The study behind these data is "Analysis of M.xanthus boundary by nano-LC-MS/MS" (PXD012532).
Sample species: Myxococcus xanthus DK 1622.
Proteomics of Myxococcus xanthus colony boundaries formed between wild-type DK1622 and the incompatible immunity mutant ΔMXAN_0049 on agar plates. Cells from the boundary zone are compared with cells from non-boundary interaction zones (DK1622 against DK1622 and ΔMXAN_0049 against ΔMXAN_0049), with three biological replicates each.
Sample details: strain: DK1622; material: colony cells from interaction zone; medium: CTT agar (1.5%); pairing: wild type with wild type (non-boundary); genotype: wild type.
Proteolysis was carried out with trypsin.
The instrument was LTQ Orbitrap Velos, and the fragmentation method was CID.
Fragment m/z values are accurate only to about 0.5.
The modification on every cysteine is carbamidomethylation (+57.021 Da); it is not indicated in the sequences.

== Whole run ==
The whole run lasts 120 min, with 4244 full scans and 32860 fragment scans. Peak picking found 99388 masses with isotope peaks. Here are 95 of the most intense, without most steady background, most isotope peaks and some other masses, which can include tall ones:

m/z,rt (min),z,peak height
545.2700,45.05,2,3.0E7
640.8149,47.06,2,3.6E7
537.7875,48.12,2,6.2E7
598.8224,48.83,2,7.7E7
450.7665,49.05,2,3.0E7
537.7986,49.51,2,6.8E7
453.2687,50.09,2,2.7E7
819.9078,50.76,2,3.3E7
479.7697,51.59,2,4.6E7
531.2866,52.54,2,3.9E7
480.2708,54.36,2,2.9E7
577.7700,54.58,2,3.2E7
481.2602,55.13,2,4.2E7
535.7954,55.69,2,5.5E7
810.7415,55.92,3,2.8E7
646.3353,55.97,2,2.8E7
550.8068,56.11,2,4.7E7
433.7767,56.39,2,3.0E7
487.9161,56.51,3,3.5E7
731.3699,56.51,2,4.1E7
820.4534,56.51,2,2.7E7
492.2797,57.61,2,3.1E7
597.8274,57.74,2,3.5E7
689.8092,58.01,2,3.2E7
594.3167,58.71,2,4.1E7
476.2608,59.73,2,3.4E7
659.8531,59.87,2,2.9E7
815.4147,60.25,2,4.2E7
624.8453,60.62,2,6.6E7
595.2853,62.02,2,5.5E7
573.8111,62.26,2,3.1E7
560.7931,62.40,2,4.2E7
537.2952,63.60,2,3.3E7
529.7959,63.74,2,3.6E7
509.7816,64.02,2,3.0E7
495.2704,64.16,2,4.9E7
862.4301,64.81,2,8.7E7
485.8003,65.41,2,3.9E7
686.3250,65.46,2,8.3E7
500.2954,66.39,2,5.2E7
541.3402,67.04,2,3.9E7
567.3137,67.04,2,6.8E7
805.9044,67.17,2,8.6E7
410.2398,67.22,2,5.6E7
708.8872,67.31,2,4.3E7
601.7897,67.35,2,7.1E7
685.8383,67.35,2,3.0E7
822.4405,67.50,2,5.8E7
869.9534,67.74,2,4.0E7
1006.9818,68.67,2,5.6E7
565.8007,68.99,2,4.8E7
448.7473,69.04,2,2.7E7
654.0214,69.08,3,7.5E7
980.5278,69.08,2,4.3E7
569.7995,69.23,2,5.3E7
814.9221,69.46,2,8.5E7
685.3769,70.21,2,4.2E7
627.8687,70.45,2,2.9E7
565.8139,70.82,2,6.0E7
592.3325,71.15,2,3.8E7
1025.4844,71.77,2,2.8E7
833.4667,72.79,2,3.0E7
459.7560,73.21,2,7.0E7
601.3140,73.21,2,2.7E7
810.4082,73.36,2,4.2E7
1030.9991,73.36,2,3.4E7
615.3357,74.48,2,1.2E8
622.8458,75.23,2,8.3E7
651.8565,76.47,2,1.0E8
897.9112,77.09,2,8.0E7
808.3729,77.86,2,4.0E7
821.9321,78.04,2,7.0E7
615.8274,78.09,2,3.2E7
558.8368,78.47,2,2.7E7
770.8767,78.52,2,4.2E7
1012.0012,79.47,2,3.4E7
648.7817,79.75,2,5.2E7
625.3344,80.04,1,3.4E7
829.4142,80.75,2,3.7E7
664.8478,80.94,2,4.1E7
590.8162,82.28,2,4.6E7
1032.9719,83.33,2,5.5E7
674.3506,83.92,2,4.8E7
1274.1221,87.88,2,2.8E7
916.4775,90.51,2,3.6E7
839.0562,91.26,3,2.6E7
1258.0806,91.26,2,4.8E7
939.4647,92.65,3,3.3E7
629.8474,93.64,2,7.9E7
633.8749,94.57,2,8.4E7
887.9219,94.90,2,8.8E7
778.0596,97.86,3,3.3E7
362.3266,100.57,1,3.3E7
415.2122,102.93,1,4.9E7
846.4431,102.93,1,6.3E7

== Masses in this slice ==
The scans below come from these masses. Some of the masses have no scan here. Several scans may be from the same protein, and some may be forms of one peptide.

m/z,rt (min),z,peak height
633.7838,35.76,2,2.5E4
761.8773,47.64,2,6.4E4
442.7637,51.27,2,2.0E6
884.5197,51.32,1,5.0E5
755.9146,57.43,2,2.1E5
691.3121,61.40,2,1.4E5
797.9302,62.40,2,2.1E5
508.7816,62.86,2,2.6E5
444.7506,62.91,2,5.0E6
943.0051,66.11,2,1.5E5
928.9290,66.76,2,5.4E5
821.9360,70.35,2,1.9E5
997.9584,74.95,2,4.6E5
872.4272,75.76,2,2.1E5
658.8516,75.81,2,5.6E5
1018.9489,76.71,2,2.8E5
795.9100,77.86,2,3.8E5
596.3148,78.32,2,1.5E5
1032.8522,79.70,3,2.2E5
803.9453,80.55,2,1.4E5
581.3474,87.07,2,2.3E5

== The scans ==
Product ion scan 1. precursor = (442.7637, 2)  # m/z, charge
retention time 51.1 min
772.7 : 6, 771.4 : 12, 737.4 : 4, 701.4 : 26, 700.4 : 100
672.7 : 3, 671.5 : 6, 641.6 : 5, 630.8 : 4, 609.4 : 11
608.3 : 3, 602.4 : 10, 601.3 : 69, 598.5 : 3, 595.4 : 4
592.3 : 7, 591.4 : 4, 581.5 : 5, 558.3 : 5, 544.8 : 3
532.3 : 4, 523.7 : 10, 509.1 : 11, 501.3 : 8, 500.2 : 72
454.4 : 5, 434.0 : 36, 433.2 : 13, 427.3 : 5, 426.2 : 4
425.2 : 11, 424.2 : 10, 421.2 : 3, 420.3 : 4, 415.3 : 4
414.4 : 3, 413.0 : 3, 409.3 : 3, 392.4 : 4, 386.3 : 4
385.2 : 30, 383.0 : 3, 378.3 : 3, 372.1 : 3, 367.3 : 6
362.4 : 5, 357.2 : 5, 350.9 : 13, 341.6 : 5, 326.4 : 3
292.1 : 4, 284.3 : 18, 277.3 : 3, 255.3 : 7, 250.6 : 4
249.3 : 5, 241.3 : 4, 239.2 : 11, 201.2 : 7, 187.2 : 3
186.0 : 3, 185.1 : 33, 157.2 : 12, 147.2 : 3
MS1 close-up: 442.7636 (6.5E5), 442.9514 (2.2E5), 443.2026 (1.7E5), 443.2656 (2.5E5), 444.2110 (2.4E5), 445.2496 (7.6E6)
Peak labels:
500.2 y4
601.3 y5 +T
700.4 y6 +V
350.9 y6++
771.4 y7 +A
185.1 b2 +LA
284.3 b3 +V
385.2 b4 +T
367.3 b4-H2O
595.4 b6-H2O
157.2 a2
434.0 prec-H2O++
501.3 y4 iso1
602.4 y5 iso1
701.4 y6 iso1
Best hit: LAVTLDPR
Est. probability: 90%
Competing matches: none found
From: Tetratricopeptide repeat protein (HNV28_11350, A0A7Y4IGN7)

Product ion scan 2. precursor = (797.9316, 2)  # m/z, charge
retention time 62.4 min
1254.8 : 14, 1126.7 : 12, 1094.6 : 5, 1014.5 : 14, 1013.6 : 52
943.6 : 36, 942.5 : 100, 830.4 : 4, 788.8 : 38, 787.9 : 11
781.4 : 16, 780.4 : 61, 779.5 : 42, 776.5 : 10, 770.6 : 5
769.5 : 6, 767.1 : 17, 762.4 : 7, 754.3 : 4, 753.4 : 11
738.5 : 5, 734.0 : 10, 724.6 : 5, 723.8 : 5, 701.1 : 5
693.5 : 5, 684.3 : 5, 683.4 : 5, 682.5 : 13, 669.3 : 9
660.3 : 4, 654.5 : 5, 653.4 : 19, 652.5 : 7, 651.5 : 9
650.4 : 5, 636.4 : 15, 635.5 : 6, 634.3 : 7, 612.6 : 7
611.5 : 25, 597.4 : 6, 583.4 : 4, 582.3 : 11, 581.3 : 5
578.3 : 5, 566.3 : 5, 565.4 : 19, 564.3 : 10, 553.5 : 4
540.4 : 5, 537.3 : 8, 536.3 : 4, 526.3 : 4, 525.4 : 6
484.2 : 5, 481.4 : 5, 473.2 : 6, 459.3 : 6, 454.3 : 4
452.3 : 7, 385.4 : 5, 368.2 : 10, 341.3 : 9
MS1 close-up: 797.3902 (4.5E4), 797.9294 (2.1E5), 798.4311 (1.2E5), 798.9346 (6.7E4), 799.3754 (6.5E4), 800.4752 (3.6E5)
Peak labels:
459.3 y4
942.5 y9
1013.6 y10 +A
1126.7 y11 +L
1254.8 y12 +Q
734.0 y14++ +LV
341.3 b3 +QLV
582.3 b5 +QL
653.4 b6 +A
452.3 b4-NH3
565.4 b5-NH3
636.4 b6-NH3
788.8 prec-H2O++
566.3 b5-NH3 iso1
654.5 b6 iso1
943.6 y9 iso1
1014.5 y10 iso1
Best hit: QLVQLAPEDAAGVQR
Est. probability: 90%
Competing matches: none found
From: a variant or close relative of Tetratricopeptide repeat protein (HNV28_11350, A0A7Y4IGN7)

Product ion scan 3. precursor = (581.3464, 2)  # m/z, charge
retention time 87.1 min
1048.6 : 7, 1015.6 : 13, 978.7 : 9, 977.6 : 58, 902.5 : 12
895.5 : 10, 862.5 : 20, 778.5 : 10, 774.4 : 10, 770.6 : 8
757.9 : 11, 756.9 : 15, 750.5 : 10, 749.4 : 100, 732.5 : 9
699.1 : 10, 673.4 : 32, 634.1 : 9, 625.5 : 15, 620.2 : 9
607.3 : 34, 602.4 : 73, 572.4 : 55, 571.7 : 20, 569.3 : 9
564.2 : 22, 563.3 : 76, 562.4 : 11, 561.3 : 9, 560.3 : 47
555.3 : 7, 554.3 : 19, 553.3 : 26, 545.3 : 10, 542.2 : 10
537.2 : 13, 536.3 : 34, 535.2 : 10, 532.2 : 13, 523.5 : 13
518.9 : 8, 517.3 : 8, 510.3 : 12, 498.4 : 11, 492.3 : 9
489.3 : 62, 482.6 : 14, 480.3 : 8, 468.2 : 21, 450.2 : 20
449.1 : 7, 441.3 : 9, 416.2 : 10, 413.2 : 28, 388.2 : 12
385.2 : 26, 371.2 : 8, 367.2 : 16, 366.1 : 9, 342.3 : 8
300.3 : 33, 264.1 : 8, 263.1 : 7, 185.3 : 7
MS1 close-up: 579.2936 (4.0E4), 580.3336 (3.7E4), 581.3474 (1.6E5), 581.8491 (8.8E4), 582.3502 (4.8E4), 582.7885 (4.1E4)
Peak labels:
388.2 y3 +QLK
489.3 y4 +T
602.4 y5 +L
749.4 y6 +F
862.5 y7 +L
977.6 y8 +D
1048.6 y9 +A
185.3 b2 +LA
300.3 b3 +D
413.2 b4 +L
560.3 b5 +F
673.4 b6 +L
774.4 b7 +T
902.5 b8 +Q
1015.6 b9 +L
371.2 y3-NH3
480.3 y8-H2O++
542.2 b5-H2O
385.2 a4
572.4 prec-H2O++
561.3 b5 iso1
750.5 y6 iso1
978.7 y8 iso1
Best hit: LADLFLTQLK
Est. probability: 60%
Competing matches: LADLFLTQIK (confidence 35%)
From: Tetratricopeptide repeat protein (HNV28_11350, A0A7Y4IGN7)

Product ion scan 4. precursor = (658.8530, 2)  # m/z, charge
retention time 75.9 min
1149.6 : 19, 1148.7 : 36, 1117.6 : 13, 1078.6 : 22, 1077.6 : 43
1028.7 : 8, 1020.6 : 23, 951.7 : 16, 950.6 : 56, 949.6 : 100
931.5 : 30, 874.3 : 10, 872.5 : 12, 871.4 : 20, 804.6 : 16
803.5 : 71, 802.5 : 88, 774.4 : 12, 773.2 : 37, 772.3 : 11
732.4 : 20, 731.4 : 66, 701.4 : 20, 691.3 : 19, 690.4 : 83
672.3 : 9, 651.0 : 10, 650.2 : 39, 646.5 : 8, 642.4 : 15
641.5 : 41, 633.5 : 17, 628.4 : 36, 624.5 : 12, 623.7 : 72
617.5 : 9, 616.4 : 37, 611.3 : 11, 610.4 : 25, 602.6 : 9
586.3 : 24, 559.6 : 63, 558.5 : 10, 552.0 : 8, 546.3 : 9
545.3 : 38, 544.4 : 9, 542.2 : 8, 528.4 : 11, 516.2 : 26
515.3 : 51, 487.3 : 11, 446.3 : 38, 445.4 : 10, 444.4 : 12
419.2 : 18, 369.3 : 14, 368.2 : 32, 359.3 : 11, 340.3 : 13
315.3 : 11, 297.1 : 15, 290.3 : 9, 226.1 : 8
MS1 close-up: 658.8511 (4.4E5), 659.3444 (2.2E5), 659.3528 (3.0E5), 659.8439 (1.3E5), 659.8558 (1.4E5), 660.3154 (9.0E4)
Peak labels:
359.3 y3 +AIR
446.3 y4 +S
545.3 y5 +V
616.4 y6 +A
731.4 y7 +D
802.5 y8 +A
949.6 y9 +F
1020.6 y10 +A
1077.6 y11 +G
1148.7 y12 +A
623.7 y13++ +P
297.1 b4
368.2 b5 +A
515.3 b6 +F
586.3 b7 +A
701.4 b8 +D
772.3 b9 +A
871.4 b10 +V
340.3 a5
487.3 a6
650.2 prec-H2O++
546.3 y5 iso1
617.5 y6 iso1
732.4 y7 iso1
872.5 b10 iso1
950.6 y9 iso1
1078.6 y11 iso1
1149.6 y12 iso1
Best hit: APAGAFADAVSAIR
Est. probability: 99%
Competing matches: none found
From: Bifunctional NAD(P)H-hydrate repair enzyme (nnrD, Q1D4A1)

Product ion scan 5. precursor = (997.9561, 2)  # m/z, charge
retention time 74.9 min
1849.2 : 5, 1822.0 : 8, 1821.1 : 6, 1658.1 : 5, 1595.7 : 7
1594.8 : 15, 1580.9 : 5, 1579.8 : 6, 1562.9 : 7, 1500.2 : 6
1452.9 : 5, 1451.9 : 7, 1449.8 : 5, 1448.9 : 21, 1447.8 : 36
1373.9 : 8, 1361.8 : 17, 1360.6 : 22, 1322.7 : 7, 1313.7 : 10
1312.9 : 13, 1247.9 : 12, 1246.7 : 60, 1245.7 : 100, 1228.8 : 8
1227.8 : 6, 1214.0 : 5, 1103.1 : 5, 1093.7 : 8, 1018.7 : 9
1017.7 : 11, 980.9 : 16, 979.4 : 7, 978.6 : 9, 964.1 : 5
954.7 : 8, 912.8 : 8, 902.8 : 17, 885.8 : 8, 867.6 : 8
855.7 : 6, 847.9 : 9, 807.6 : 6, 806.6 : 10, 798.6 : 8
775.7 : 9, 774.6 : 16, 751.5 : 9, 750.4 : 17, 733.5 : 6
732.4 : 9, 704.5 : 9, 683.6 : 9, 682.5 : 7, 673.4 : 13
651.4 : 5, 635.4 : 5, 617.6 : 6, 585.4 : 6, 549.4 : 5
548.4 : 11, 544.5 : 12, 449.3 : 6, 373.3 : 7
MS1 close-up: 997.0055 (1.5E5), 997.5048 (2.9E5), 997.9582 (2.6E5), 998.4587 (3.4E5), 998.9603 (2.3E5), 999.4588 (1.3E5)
Peak labels:
544.5 y4
673.4 y5 +E
774.6 y6 +T
902.8 y7 +Q
1017.7 y8 +D
1245.7 y10 +PM
1360.6 y11 +D
1447.8 y12 +S
1594.8 y13 +F
548.4 b5
635.4 b6 +S
750.4 b7 +D
978.6 b9 +PM
1093.7 b10 +D
1322.7 b12 +QT
1579.8 b14 +EQ
1821.1 b16 +QL
1227.8 y10-H2O
617.6 b6-H2O
732.4 b7-H2O
373.3 a4
549.4 b5 iso1
733.5 b7-H2O iso1
751.5 b7 iso1
775.7 y6 iso1
1018.7 y8 iso1
1246.7 y10 iso1
1361.8 y11 iso1
1448.9 y12 iso1
1580.9 b14 iso1
1595.7 y13 iso1
1822.0 b16 iso1
Best hit: VSDVFSDPMDQTEQQLR
Est. probability: 99%
Competing matches: none found
From: Cyclic nucleotide-binding domain protein (MXAN_6249, Q1CYZ5)

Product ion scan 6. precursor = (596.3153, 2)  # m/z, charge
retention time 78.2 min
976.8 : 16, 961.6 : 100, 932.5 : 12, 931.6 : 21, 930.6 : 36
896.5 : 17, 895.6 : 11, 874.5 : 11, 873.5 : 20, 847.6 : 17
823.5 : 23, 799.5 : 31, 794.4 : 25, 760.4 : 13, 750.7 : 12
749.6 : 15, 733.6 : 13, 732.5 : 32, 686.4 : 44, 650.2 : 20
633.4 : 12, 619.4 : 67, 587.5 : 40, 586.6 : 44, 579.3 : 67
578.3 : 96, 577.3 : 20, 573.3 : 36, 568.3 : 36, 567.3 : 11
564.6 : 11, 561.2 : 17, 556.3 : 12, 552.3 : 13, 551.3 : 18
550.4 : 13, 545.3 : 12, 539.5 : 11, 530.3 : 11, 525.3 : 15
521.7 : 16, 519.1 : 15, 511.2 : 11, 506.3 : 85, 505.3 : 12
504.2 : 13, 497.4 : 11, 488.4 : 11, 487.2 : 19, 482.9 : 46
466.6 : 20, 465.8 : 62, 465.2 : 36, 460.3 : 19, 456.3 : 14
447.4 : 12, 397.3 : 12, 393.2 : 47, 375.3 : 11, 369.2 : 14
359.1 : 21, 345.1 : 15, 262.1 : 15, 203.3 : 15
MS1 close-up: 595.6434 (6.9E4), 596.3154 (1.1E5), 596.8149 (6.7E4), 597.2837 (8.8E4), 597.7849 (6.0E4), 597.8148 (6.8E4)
Peak labels:
262.1 y2 +SR
393.2 y3 +M
506.3 y4 +L
619.4 y5 +L
732.5 y6 +L
847.6 y7 +D
961.6 y8 +N
345.1 b3 +MVN
460.3 b4 +D
573.3 b5 +L
686.4 b6 +L
799.5 b7 +L
930.6 b8 +M
375.3 y3-H2O
556.3 b5-NH3
203.3 a2
545.3 a5
733.6 y6 iso1
931.6 b8 iso1
Best hit: MVNDLLLMSR
Est. probability: 99%
Competing matches: none found
From: histidine kinase (MXAN_3290, Q1D784)

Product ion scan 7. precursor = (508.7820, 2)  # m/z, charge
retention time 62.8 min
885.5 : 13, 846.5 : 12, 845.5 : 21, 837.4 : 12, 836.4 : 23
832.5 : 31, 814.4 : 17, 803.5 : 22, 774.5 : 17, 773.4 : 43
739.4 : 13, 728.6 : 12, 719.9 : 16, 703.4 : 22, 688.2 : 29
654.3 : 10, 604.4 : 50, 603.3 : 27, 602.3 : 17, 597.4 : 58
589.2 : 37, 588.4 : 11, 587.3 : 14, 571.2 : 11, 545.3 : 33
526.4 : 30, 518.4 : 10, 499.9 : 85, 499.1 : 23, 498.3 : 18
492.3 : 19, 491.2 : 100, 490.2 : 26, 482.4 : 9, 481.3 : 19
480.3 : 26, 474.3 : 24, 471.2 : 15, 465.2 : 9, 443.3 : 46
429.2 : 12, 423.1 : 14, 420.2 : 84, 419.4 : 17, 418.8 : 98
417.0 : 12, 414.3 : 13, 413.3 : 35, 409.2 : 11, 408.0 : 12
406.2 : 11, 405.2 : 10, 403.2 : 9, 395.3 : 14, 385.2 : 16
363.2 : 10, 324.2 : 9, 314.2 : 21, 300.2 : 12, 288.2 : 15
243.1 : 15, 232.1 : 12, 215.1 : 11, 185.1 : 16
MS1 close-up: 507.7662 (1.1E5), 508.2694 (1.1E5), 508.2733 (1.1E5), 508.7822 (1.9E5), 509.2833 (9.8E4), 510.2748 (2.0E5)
Peak labels:
232.1 y2 +GR
363.2 y3 +M
420.2 y4 +G
491.2 y5 +A
604.4 y6 +L
703.4 y7 +V
832.5 y8 +E
185.1 b2 +LA
314.2 b3 +E
413.3 b4 +V
526.4 b5 +L
597.4 b6 +A
403.2 y4-NH3
474.3 y5-NH3
587.3 y6-NH3
885.5 y9-H2O
395.3 b4-H2O
385.2 a4
814.4 y8-H2O or a9
499.9 prec-H2O++
414.3 b4 iso1
492.3 y5 iso1
Best hit: LAEVLAGMGR
Est. probability: 99%
Competing matches: none found
From: Tetratricopeptide repeat protein (HNV28_11350, A0A7Y4IGN7)

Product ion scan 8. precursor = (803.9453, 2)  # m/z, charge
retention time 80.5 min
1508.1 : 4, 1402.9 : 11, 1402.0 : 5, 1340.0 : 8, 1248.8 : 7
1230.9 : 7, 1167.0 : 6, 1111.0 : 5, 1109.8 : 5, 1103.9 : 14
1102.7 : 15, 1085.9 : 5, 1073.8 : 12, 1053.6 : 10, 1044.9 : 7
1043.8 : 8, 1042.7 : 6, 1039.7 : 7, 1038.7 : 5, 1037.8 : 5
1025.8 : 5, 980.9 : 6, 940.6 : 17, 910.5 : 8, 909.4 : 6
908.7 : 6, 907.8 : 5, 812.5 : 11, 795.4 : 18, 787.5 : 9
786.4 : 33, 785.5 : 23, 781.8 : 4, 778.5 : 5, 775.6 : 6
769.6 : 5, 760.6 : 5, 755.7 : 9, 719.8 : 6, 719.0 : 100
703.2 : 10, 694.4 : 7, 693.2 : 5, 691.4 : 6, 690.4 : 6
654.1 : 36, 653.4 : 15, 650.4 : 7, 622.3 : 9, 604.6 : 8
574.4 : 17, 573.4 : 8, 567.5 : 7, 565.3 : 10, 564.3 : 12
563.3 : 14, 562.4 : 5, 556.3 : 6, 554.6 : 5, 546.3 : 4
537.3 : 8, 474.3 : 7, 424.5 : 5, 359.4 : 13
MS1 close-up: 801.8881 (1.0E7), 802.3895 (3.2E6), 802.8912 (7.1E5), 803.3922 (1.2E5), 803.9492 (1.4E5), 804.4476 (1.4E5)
Peak labels:
359.4 y3 +PSR
474.3 y4 +D
755.7 y7 +PLA
812.5 y8 +G
940.6 y9 +Q
1053.6 y10 +L
554.6 b5
1248.8 b12
537.3 b5-NH3
650.4 b6-NH3
778.5 b7-NH3
1230.9 b12-H2O
Best hit: QLAQLLQGPLADPSR
Est. probability: 99%
Competing matches: none found
From: Tetratricopeptide repeat protein (HNV28_11350, A0A7Y4IGN7)

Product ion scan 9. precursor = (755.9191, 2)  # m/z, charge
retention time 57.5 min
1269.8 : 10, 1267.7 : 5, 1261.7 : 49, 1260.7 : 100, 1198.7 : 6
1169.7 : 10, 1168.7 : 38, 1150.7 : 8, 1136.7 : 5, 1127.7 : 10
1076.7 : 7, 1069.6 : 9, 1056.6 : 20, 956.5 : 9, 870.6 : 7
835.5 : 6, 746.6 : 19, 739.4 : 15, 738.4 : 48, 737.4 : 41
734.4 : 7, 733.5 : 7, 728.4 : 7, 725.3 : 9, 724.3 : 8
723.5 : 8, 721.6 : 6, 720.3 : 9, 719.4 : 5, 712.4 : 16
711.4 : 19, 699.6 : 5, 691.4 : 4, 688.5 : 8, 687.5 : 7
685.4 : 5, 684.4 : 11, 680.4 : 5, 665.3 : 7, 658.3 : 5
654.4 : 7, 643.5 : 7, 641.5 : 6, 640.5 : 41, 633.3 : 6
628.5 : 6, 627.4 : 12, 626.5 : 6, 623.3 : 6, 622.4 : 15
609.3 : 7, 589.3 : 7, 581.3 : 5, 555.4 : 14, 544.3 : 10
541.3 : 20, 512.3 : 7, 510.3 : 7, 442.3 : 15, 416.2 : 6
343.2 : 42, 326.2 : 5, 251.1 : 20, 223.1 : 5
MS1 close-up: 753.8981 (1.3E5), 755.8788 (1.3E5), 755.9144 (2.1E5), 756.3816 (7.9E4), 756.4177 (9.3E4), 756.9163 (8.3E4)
Peak labels:
343.2 y3 +PAR
442.3 y4 +V
555.4 y5 +L
654.4 y6 +V
870.6 y8 +DT
1056.6 y10 +GE
1127.7 y11 +A
1198.7 y12 +A
1269.8 y13 +A
699.6 y14++ +Q
512.3 b6
956.5 b10
1069.6 b11 +L
1168.7 b12 +V
326.2 y3-NH3
738.4 b8-H2O
1150.7 b12-H2O
728.4 a8
1169.7 b12 iso1
Best hit: IQAAAGEDTVLVPAR
Est. probability: 99%
Competing matches: none found
From: Lipoprotein (MXAN_3448, Q1D6S8)

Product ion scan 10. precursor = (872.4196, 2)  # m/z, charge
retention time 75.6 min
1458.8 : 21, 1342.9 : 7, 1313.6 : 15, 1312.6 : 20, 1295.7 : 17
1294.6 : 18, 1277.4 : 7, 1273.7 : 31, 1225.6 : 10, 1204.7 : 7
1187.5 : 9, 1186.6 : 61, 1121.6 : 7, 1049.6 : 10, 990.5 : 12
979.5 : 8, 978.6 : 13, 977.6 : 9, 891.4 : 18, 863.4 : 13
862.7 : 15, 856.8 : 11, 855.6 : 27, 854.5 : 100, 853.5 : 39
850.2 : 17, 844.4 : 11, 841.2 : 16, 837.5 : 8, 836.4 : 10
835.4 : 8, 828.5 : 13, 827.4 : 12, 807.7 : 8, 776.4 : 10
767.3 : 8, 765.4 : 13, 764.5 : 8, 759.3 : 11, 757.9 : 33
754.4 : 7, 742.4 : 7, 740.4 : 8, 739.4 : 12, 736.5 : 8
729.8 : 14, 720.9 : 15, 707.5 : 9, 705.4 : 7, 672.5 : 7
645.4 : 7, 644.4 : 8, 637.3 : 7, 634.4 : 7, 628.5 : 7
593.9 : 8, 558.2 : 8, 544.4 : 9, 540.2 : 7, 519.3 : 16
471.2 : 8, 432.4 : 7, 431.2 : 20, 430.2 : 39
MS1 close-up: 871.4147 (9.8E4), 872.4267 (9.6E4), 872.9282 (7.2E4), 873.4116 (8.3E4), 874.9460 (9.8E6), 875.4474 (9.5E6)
Peak labels:
519.3 y4
634.4 y5 +D
705.4 y6 +A
776.4 y7 +A
891.4 y8 +D
990.5 y9 +V
1186.6 y11 +PV
593.9 y11++
1273.7 y12 +S
1458.8 y14 +GQ
729.8 y14++
471.2 b4
558.2 b5 +S
754.4 b7 +PV
853.5 b8 +V
1225.6 b12
759.3 y7-NH3
628.5 y12-H2O++
540.2 b5-H2O
736.5 b7-H2O
836.4 b8-NH3
863.4 prec-H2O++
1187.5 y11 iso1
Best hit: WVGQSPVVDAADGTWR
Est. probability: 99%
Competing matches: none found
From: Lipoprotein (MXAN_3448, Q1D6S8)

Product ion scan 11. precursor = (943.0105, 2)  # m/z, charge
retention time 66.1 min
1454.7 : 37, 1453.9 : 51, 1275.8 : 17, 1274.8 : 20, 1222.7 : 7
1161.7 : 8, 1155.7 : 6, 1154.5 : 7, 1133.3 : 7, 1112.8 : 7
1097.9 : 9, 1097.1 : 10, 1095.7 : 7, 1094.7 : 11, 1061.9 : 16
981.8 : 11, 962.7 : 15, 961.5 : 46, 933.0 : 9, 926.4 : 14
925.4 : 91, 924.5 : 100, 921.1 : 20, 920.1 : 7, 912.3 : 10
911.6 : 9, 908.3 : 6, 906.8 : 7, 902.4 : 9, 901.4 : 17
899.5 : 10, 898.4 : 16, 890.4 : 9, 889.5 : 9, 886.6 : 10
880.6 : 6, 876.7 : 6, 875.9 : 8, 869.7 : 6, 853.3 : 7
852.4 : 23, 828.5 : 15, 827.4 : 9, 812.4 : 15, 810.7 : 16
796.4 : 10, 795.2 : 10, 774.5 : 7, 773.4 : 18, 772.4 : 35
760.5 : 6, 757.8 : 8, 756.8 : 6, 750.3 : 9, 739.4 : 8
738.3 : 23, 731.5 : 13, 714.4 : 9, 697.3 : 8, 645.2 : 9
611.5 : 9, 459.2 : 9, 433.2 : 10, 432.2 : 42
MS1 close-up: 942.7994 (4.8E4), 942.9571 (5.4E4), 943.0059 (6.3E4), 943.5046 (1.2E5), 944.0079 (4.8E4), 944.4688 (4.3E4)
Peak labels:
432.2 y4
731.5 y7 +ALD
961.5 y9 +TE
1274.8 y12 +PTD
772.4 y14++ +LR
611.5 b5
924.5 b8 +PTD
1154.5 b10 +TE
1453.9 b13 +ALD
714.4 y7-NH3
433.2 y4 iso1
1155.7 b10 iso1
1275.8 y12 iso1
Best hit: VLELRPTDTEALDGTVR
Est. probability: 90%
Competing matches: none found
From: Tetratricopeptide repeat protein (HNV28_11350, A0A7Y4IGN7)

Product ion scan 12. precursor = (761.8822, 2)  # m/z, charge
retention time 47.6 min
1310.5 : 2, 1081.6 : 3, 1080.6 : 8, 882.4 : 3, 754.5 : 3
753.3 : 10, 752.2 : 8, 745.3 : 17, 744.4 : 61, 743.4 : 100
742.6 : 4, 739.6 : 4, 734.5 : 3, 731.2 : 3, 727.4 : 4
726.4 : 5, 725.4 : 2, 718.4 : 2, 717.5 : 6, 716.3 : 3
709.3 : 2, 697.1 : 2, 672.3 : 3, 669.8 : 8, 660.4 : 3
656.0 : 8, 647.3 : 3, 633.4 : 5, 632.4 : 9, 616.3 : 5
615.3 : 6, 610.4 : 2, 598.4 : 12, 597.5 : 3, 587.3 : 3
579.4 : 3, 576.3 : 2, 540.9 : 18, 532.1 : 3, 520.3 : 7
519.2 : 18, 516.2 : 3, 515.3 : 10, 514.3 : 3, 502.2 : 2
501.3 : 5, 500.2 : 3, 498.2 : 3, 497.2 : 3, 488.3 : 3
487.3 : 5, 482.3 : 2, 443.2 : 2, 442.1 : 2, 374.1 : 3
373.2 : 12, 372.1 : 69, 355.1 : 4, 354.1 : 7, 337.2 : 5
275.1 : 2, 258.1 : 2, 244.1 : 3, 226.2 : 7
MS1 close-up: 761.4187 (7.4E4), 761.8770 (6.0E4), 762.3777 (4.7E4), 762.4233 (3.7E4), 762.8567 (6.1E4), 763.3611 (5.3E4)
Peak labels:
487.3 y4
882.4 y7 +EHE
1080.6 y9 +PT
540.9 y9++
1310.5 y11 +DD
519.2 b9++
752.2 b7-H2O
598.4 y10++ or y5-H2O
1081.6 y9 iso1
Best hit: LVDDPTEHELAQR
Est. probability: 99%
Competing matches: none found
From: Tetratricopeptide repeat protein (HNV28_11350, A0A7Y4IGN7)

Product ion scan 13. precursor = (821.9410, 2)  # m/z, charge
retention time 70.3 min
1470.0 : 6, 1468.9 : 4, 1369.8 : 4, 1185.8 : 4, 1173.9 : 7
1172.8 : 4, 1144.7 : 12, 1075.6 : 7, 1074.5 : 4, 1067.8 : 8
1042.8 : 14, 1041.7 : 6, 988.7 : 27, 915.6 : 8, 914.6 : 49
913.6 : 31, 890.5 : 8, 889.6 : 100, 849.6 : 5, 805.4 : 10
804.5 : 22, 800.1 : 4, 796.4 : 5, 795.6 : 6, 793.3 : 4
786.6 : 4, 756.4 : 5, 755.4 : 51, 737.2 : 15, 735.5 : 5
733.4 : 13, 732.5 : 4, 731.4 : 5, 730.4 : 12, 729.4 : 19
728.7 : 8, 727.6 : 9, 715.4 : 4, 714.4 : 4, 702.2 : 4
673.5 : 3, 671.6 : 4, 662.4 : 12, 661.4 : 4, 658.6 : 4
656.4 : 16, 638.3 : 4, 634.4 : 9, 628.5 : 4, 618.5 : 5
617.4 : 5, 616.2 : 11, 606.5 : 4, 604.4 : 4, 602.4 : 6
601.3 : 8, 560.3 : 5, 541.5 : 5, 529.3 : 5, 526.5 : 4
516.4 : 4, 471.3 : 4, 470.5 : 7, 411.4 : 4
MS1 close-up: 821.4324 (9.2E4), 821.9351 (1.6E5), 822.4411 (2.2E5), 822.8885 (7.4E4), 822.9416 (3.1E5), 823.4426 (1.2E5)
Peak labels:
628.5 y6
914.6 y9 +GDN
1173.9 y12 +GMA
470.5 b4
658.6 b6 +GM
729.4 b7 +A
786.6 b8 +G
1185.8 b12
1369.8 b14 +AL
1468.9 b15 +V
915.6 y9 iso1
Best hit: LLDQGMAGDNIGALVR
Est. probability: 35%
Competing matches: another sequence or form (confidence 65%)
From: Elongation factor Tu 2 (tuf2, Q1D776) (or a close relative), if the peptide is right

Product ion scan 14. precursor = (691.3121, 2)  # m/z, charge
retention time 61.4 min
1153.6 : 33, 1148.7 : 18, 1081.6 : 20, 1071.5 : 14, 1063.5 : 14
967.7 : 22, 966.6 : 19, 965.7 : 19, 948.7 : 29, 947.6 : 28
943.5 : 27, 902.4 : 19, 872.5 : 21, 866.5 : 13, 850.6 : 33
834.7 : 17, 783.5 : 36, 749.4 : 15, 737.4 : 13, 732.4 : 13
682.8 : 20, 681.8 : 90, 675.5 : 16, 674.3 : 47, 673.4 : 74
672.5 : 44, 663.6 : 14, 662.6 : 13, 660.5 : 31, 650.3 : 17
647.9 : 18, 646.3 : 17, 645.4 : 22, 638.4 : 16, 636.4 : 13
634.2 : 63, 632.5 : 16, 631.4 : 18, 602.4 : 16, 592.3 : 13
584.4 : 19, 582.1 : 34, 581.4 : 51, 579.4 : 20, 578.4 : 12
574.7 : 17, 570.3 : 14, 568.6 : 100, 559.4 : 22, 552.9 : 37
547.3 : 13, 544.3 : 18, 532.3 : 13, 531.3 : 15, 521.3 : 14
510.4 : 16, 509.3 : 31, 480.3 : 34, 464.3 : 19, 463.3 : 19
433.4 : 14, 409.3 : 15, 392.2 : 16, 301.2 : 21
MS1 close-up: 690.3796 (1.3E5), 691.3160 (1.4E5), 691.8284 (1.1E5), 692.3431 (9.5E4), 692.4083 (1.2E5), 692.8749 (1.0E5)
Peak labels:
409.3 y3 +AYR
480.3 y4 +A
579.4 y5 +V
650.3 y6 +A
737.4 y7 +S
866.5 y8 +E
1153.6 y11 +GDD
634.2 y12++ +I
645.4 b6
732.4 b7 +S
902.4 b9 +AV
392.2 y3-NH3
463.3 y4-NH3
Best hit: DIGDDESAVAAYR
Est. probability: 99%
Competing matches: none found
From: Tetratricopeptide repeat protein (HNV28_11350, A0A7Y4IGN7)

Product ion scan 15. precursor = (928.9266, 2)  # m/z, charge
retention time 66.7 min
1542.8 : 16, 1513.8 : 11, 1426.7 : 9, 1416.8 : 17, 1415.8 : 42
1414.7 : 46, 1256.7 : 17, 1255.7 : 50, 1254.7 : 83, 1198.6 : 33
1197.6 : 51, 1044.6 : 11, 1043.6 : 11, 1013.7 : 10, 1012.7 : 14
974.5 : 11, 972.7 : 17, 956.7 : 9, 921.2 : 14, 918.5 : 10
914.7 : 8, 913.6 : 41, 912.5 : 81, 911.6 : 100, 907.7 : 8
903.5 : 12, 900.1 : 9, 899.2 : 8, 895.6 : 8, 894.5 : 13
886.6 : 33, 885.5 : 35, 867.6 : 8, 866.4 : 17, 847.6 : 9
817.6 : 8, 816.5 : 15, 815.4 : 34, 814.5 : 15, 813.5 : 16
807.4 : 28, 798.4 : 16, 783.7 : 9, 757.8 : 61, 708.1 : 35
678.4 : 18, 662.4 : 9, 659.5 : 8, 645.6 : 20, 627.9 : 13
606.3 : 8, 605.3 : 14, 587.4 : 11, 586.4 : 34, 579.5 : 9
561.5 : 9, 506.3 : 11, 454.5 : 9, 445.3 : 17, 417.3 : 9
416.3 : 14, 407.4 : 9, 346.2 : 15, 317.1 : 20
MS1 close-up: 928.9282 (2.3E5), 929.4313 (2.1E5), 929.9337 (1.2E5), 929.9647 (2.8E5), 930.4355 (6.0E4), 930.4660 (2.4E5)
Peak labels: -
Best hit: unknown

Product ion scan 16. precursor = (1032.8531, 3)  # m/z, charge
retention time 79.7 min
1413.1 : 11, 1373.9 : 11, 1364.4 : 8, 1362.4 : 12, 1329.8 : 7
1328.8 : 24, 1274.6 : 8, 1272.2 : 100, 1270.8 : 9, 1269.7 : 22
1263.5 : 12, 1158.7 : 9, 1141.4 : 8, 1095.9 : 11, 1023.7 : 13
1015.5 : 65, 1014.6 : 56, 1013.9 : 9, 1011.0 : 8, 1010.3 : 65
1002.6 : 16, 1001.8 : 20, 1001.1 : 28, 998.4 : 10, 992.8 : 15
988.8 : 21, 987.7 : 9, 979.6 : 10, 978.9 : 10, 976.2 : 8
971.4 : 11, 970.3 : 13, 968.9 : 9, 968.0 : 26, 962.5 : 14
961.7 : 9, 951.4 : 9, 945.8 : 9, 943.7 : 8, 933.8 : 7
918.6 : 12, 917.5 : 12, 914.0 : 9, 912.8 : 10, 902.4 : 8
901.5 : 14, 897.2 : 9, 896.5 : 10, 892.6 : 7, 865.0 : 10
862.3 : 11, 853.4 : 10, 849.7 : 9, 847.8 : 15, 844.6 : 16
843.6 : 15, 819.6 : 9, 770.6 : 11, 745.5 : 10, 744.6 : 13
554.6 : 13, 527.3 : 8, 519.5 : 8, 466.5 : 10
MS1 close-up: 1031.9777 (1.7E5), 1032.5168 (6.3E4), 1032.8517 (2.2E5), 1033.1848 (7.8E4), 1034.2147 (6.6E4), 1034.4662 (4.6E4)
Peak labels:
992.8 y8
1269.7 y11 +GGY
1272.2 y24++
1328.8 y25++ +I
1364.4 y26++ +A
933.8 y27+++ +A
554.6 b6
1373.9 b15
945.8 b11-H2O
1270.8 y11 iso1
Best hit: LGQAAIPLAAGHSGEPDIQ[Deamidated]GGYVDYELTPR
Est. probability: 70%
Competing matches: another sequence or form (confidence 30%)
From: Cyclic nucleotide-binding domain protein (MXAN_6249, Q1CYZ5), if the peptide is right

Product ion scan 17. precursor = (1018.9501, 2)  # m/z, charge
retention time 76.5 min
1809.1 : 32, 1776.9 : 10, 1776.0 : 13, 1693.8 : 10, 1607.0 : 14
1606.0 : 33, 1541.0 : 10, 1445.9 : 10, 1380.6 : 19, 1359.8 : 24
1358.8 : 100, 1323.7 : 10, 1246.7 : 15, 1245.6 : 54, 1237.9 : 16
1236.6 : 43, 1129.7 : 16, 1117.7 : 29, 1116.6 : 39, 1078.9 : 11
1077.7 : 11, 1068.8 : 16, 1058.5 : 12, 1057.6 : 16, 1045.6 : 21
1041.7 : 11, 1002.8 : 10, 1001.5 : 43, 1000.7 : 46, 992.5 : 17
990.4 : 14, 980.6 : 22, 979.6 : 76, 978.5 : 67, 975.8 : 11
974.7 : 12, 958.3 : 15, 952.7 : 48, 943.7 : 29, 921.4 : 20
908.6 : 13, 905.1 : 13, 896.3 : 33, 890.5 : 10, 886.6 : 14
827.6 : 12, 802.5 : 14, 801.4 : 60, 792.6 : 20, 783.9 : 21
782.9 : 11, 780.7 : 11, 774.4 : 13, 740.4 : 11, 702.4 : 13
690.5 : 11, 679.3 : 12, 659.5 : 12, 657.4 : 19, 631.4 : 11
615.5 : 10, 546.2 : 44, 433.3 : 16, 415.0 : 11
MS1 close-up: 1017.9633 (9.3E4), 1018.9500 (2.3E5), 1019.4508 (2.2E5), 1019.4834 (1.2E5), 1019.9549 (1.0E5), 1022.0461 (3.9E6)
Peak labels:
679.3 y6
921.4 y8 +EI
992.5 y9 +A
1236.6 y11 +PF
1323.7 y12 +S
1380.6 y13 +G
1606.0 y16 +PGA
657.4 b7
801.4 b9 +GS
1045.6 b11 +PF
1116.6 b12 +A
1245.6 b13 +E
1358.8 b14 +I
1445.9 b15 +S
896.3 b18++ +DDD
952.7 b19++ +I
774.4 y7-H2O
802.5 b9 iso1
1117.7 b12 iso1
1246.7 b13 iso1
1359.8 b14 iso1
1607.0 y16 iso1
Best hit: KTDSPGAGSPFAEISDDDID
Est. probability: 99%
Competing matches: none found
From: Gliding motility protein MglB (mglB, Q1DB03)

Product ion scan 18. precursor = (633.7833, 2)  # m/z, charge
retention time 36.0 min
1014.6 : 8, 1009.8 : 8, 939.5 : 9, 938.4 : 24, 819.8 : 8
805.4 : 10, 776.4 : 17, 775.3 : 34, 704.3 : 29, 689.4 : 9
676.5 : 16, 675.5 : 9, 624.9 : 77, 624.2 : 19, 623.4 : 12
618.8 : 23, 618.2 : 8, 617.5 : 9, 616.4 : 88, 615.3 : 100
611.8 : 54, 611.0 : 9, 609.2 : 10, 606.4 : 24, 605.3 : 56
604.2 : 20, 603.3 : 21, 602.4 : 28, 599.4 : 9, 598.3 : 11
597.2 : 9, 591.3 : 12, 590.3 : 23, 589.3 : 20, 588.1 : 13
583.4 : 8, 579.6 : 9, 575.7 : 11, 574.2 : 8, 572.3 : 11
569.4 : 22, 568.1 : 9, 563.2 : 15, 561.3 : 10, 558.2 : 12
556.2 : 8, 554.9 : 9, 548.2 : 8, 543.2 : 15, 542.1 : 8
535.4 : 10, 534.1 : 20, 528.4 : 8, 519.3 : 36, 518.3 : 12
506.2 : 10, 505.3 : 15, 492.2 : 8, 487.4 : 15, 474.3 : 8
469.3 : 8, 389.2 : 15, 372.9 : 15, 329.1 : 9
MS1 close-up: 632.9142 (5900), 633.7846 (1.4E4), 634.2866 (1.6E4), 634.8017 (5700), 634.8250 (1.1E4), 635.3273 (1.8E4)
Peak labels:
519.3 y5
590.3 y6 +A
704.3 y7 +N
775.3 y8 +A
938.4 y9 +Y
505.3 y10++ +A
598.3 y12++ +GE
329.1 b4
492.2 b5 +Y
563.2 b6 +A
805.4 b9 +NAG
572.3 y6-H2O
474.3 b5-H2O
624.9 prec-H2O++
776.4 y8 iso1
939.5 y9 iso1
Best hit: AGEAYANAGEDAK
Est. probability: 99%
Competing matches: none found
From: Tetratricopeptide repeat protein (HNV28_11350, A0A7Y4IGN7)

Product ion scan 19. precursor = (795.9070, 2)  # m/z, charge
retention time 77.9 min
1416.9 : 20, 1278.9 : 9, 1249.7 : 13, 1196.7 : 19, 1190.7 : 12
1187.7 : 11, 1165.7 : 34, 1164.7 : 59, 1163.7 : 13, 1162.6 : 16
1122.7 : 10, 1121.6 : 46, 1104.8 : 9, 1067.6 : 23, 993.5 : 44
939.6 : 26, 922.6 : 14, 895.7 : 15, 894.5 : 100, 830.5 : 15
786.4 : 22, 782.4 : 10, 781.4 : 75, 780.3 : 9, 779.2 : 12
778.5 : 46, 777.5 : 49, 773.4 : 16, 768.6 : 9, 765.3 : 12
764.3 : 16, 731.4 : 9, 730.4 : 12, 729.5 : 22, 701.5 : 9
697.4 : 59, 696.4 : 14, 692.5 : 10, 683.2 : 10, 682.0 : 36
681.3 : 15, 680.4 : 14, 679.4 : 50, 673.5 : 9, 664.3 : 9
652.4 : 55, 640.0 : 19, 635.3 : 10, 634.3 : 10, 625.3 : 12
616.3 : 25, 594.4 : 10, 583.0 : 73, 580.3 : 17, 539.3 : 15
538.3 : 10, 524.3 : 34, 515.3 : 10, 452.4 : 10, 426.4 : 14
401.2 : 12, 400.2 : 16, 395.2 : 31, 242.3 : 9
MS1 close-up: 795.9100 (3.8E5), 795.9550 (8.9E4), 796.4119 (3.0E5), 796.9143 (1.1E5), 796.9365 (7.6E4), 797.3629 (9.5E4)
Peak labels:
395.2 y3 +GYR
524.3 y4 +E
652.4 y5 +Q
781.4 y6 +E
894.5 y7 +L
993.5 y8 +V
1121.6 y9 +Q
1249.7 y10 +Q
682.0 y11++ +L
697.4 b6
939.6 b8 +LE
1067.6 b9 +Q
1196.7 b10 +E
634.3 y5-H2O
580.3 b5-H2O
679.4 b6-H2O
922.6 b8-NH3
782.4 y6 iso1
895.7 y7 iso1
1122.7 y9 iso1
Best hit: EVLQQVLEQEGYR
Est. probability: 99%
Competing matches: none found
From: histidine kinase (MXAN_3290, Q1D784)

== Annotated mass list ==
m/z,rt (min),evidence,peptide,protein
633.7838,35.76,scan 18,AGEAYANAGEDAK,Tetratricopeptide repeat protein (A0A7Y4IGN7)
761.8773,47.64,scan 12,LVDDPTEHELAQR,Tetratricopeptide repeat protein (A0A7Y4IGN7)
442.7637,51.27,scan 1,LAVTLDPR,Tetratricopeptide repeat protein (A0A7Y4IGN7)
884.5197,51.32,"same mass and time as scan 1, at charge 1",LAVTLDPR,Tetratricopeptide repeat protein (A0A7Y4IGN7)
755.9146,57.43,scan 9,IQAAAGEDTVLVPAR,Lipoprotein (Q1D6S8)
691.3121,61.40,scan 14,DIGDDESAVAAYR,Tetratricopeptide repeat protein (A0A7Y4IGN7)
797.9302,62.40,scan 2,QLVQLAPEDAAGVQR,a variant or close relative of Tetratricopeptide repeat protein (A0A7Y4IGN7)
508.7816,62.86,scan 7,LAEVLAGMGR,Tetratricopeptide repeat protein (A0A7Y4IGN7)
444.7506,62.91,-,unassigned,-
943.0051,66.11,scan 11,VLELRPTDTEALDGTVR,Tetratricopeptide repeat protein (A0A7Y4IGN7)
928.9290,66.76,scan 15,unassigned,-
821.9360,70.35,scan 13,LLDQGMAGDNIGALVR (only a guess),"tuf2 (or a close relative), if the peptide is right"
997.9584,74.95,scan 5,VSDVFSDPMDQTEQQLR,Cyclic nucleotide-binding domain protein (Q1CYZ5)
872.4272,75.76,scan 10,WVGQSPVVDAADGTWR,Lipoprotein (Q1D6S8)
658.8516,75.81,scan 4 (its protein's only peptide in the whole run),APAGAFADAVSAIR,nnrD (rests on one peptide)
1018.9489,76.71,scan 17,KTDSPGAGSPFAEISDDDID,mglB
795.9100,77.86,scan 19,EVLQQVLEQEGYR,histidine kinase (Q1D784)
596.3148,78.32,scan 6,MVNDLLLMSR,histidine kinase (Q1D784)
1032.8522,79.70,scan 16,LGQAAIPLAAGHSGEPDIQ[Deamidated]GGYVDYELTPR (uncertain),"Cyclic nucleotide-binding domain protein (Q1CYZ5), if the peptide is right"
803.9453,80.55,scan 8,QLAQLLQGPLADPSR,Tetratricopeptide repeat protein (A0A7Y4IGN7)
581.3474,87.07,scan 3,LADLFLTQLK (I or L uncertain),Tetratricopeptide repeat protein (A0A7Y4IGN7)

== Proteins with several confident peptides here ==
- Scans 1, 2, 3, 7, 8, 11, 12, 14 and 18: 9 peptides of Tetratricopeptide repeat protein (HNV28_11350, A0A7Y4IGN7) or of its close relatives.
- Scans 6 and 19: 2 peptides of histidine kinase (MXAN_3290, Q1D784). These scans cover residues 217-226 and 415-427 of its 530 residues.
- Scans 9 and 10: 2 peptides of Lipoprotein (MXAN_3448, Q1D6S8). These scans cover residues 250-265 and 287-301 of its 369 residues.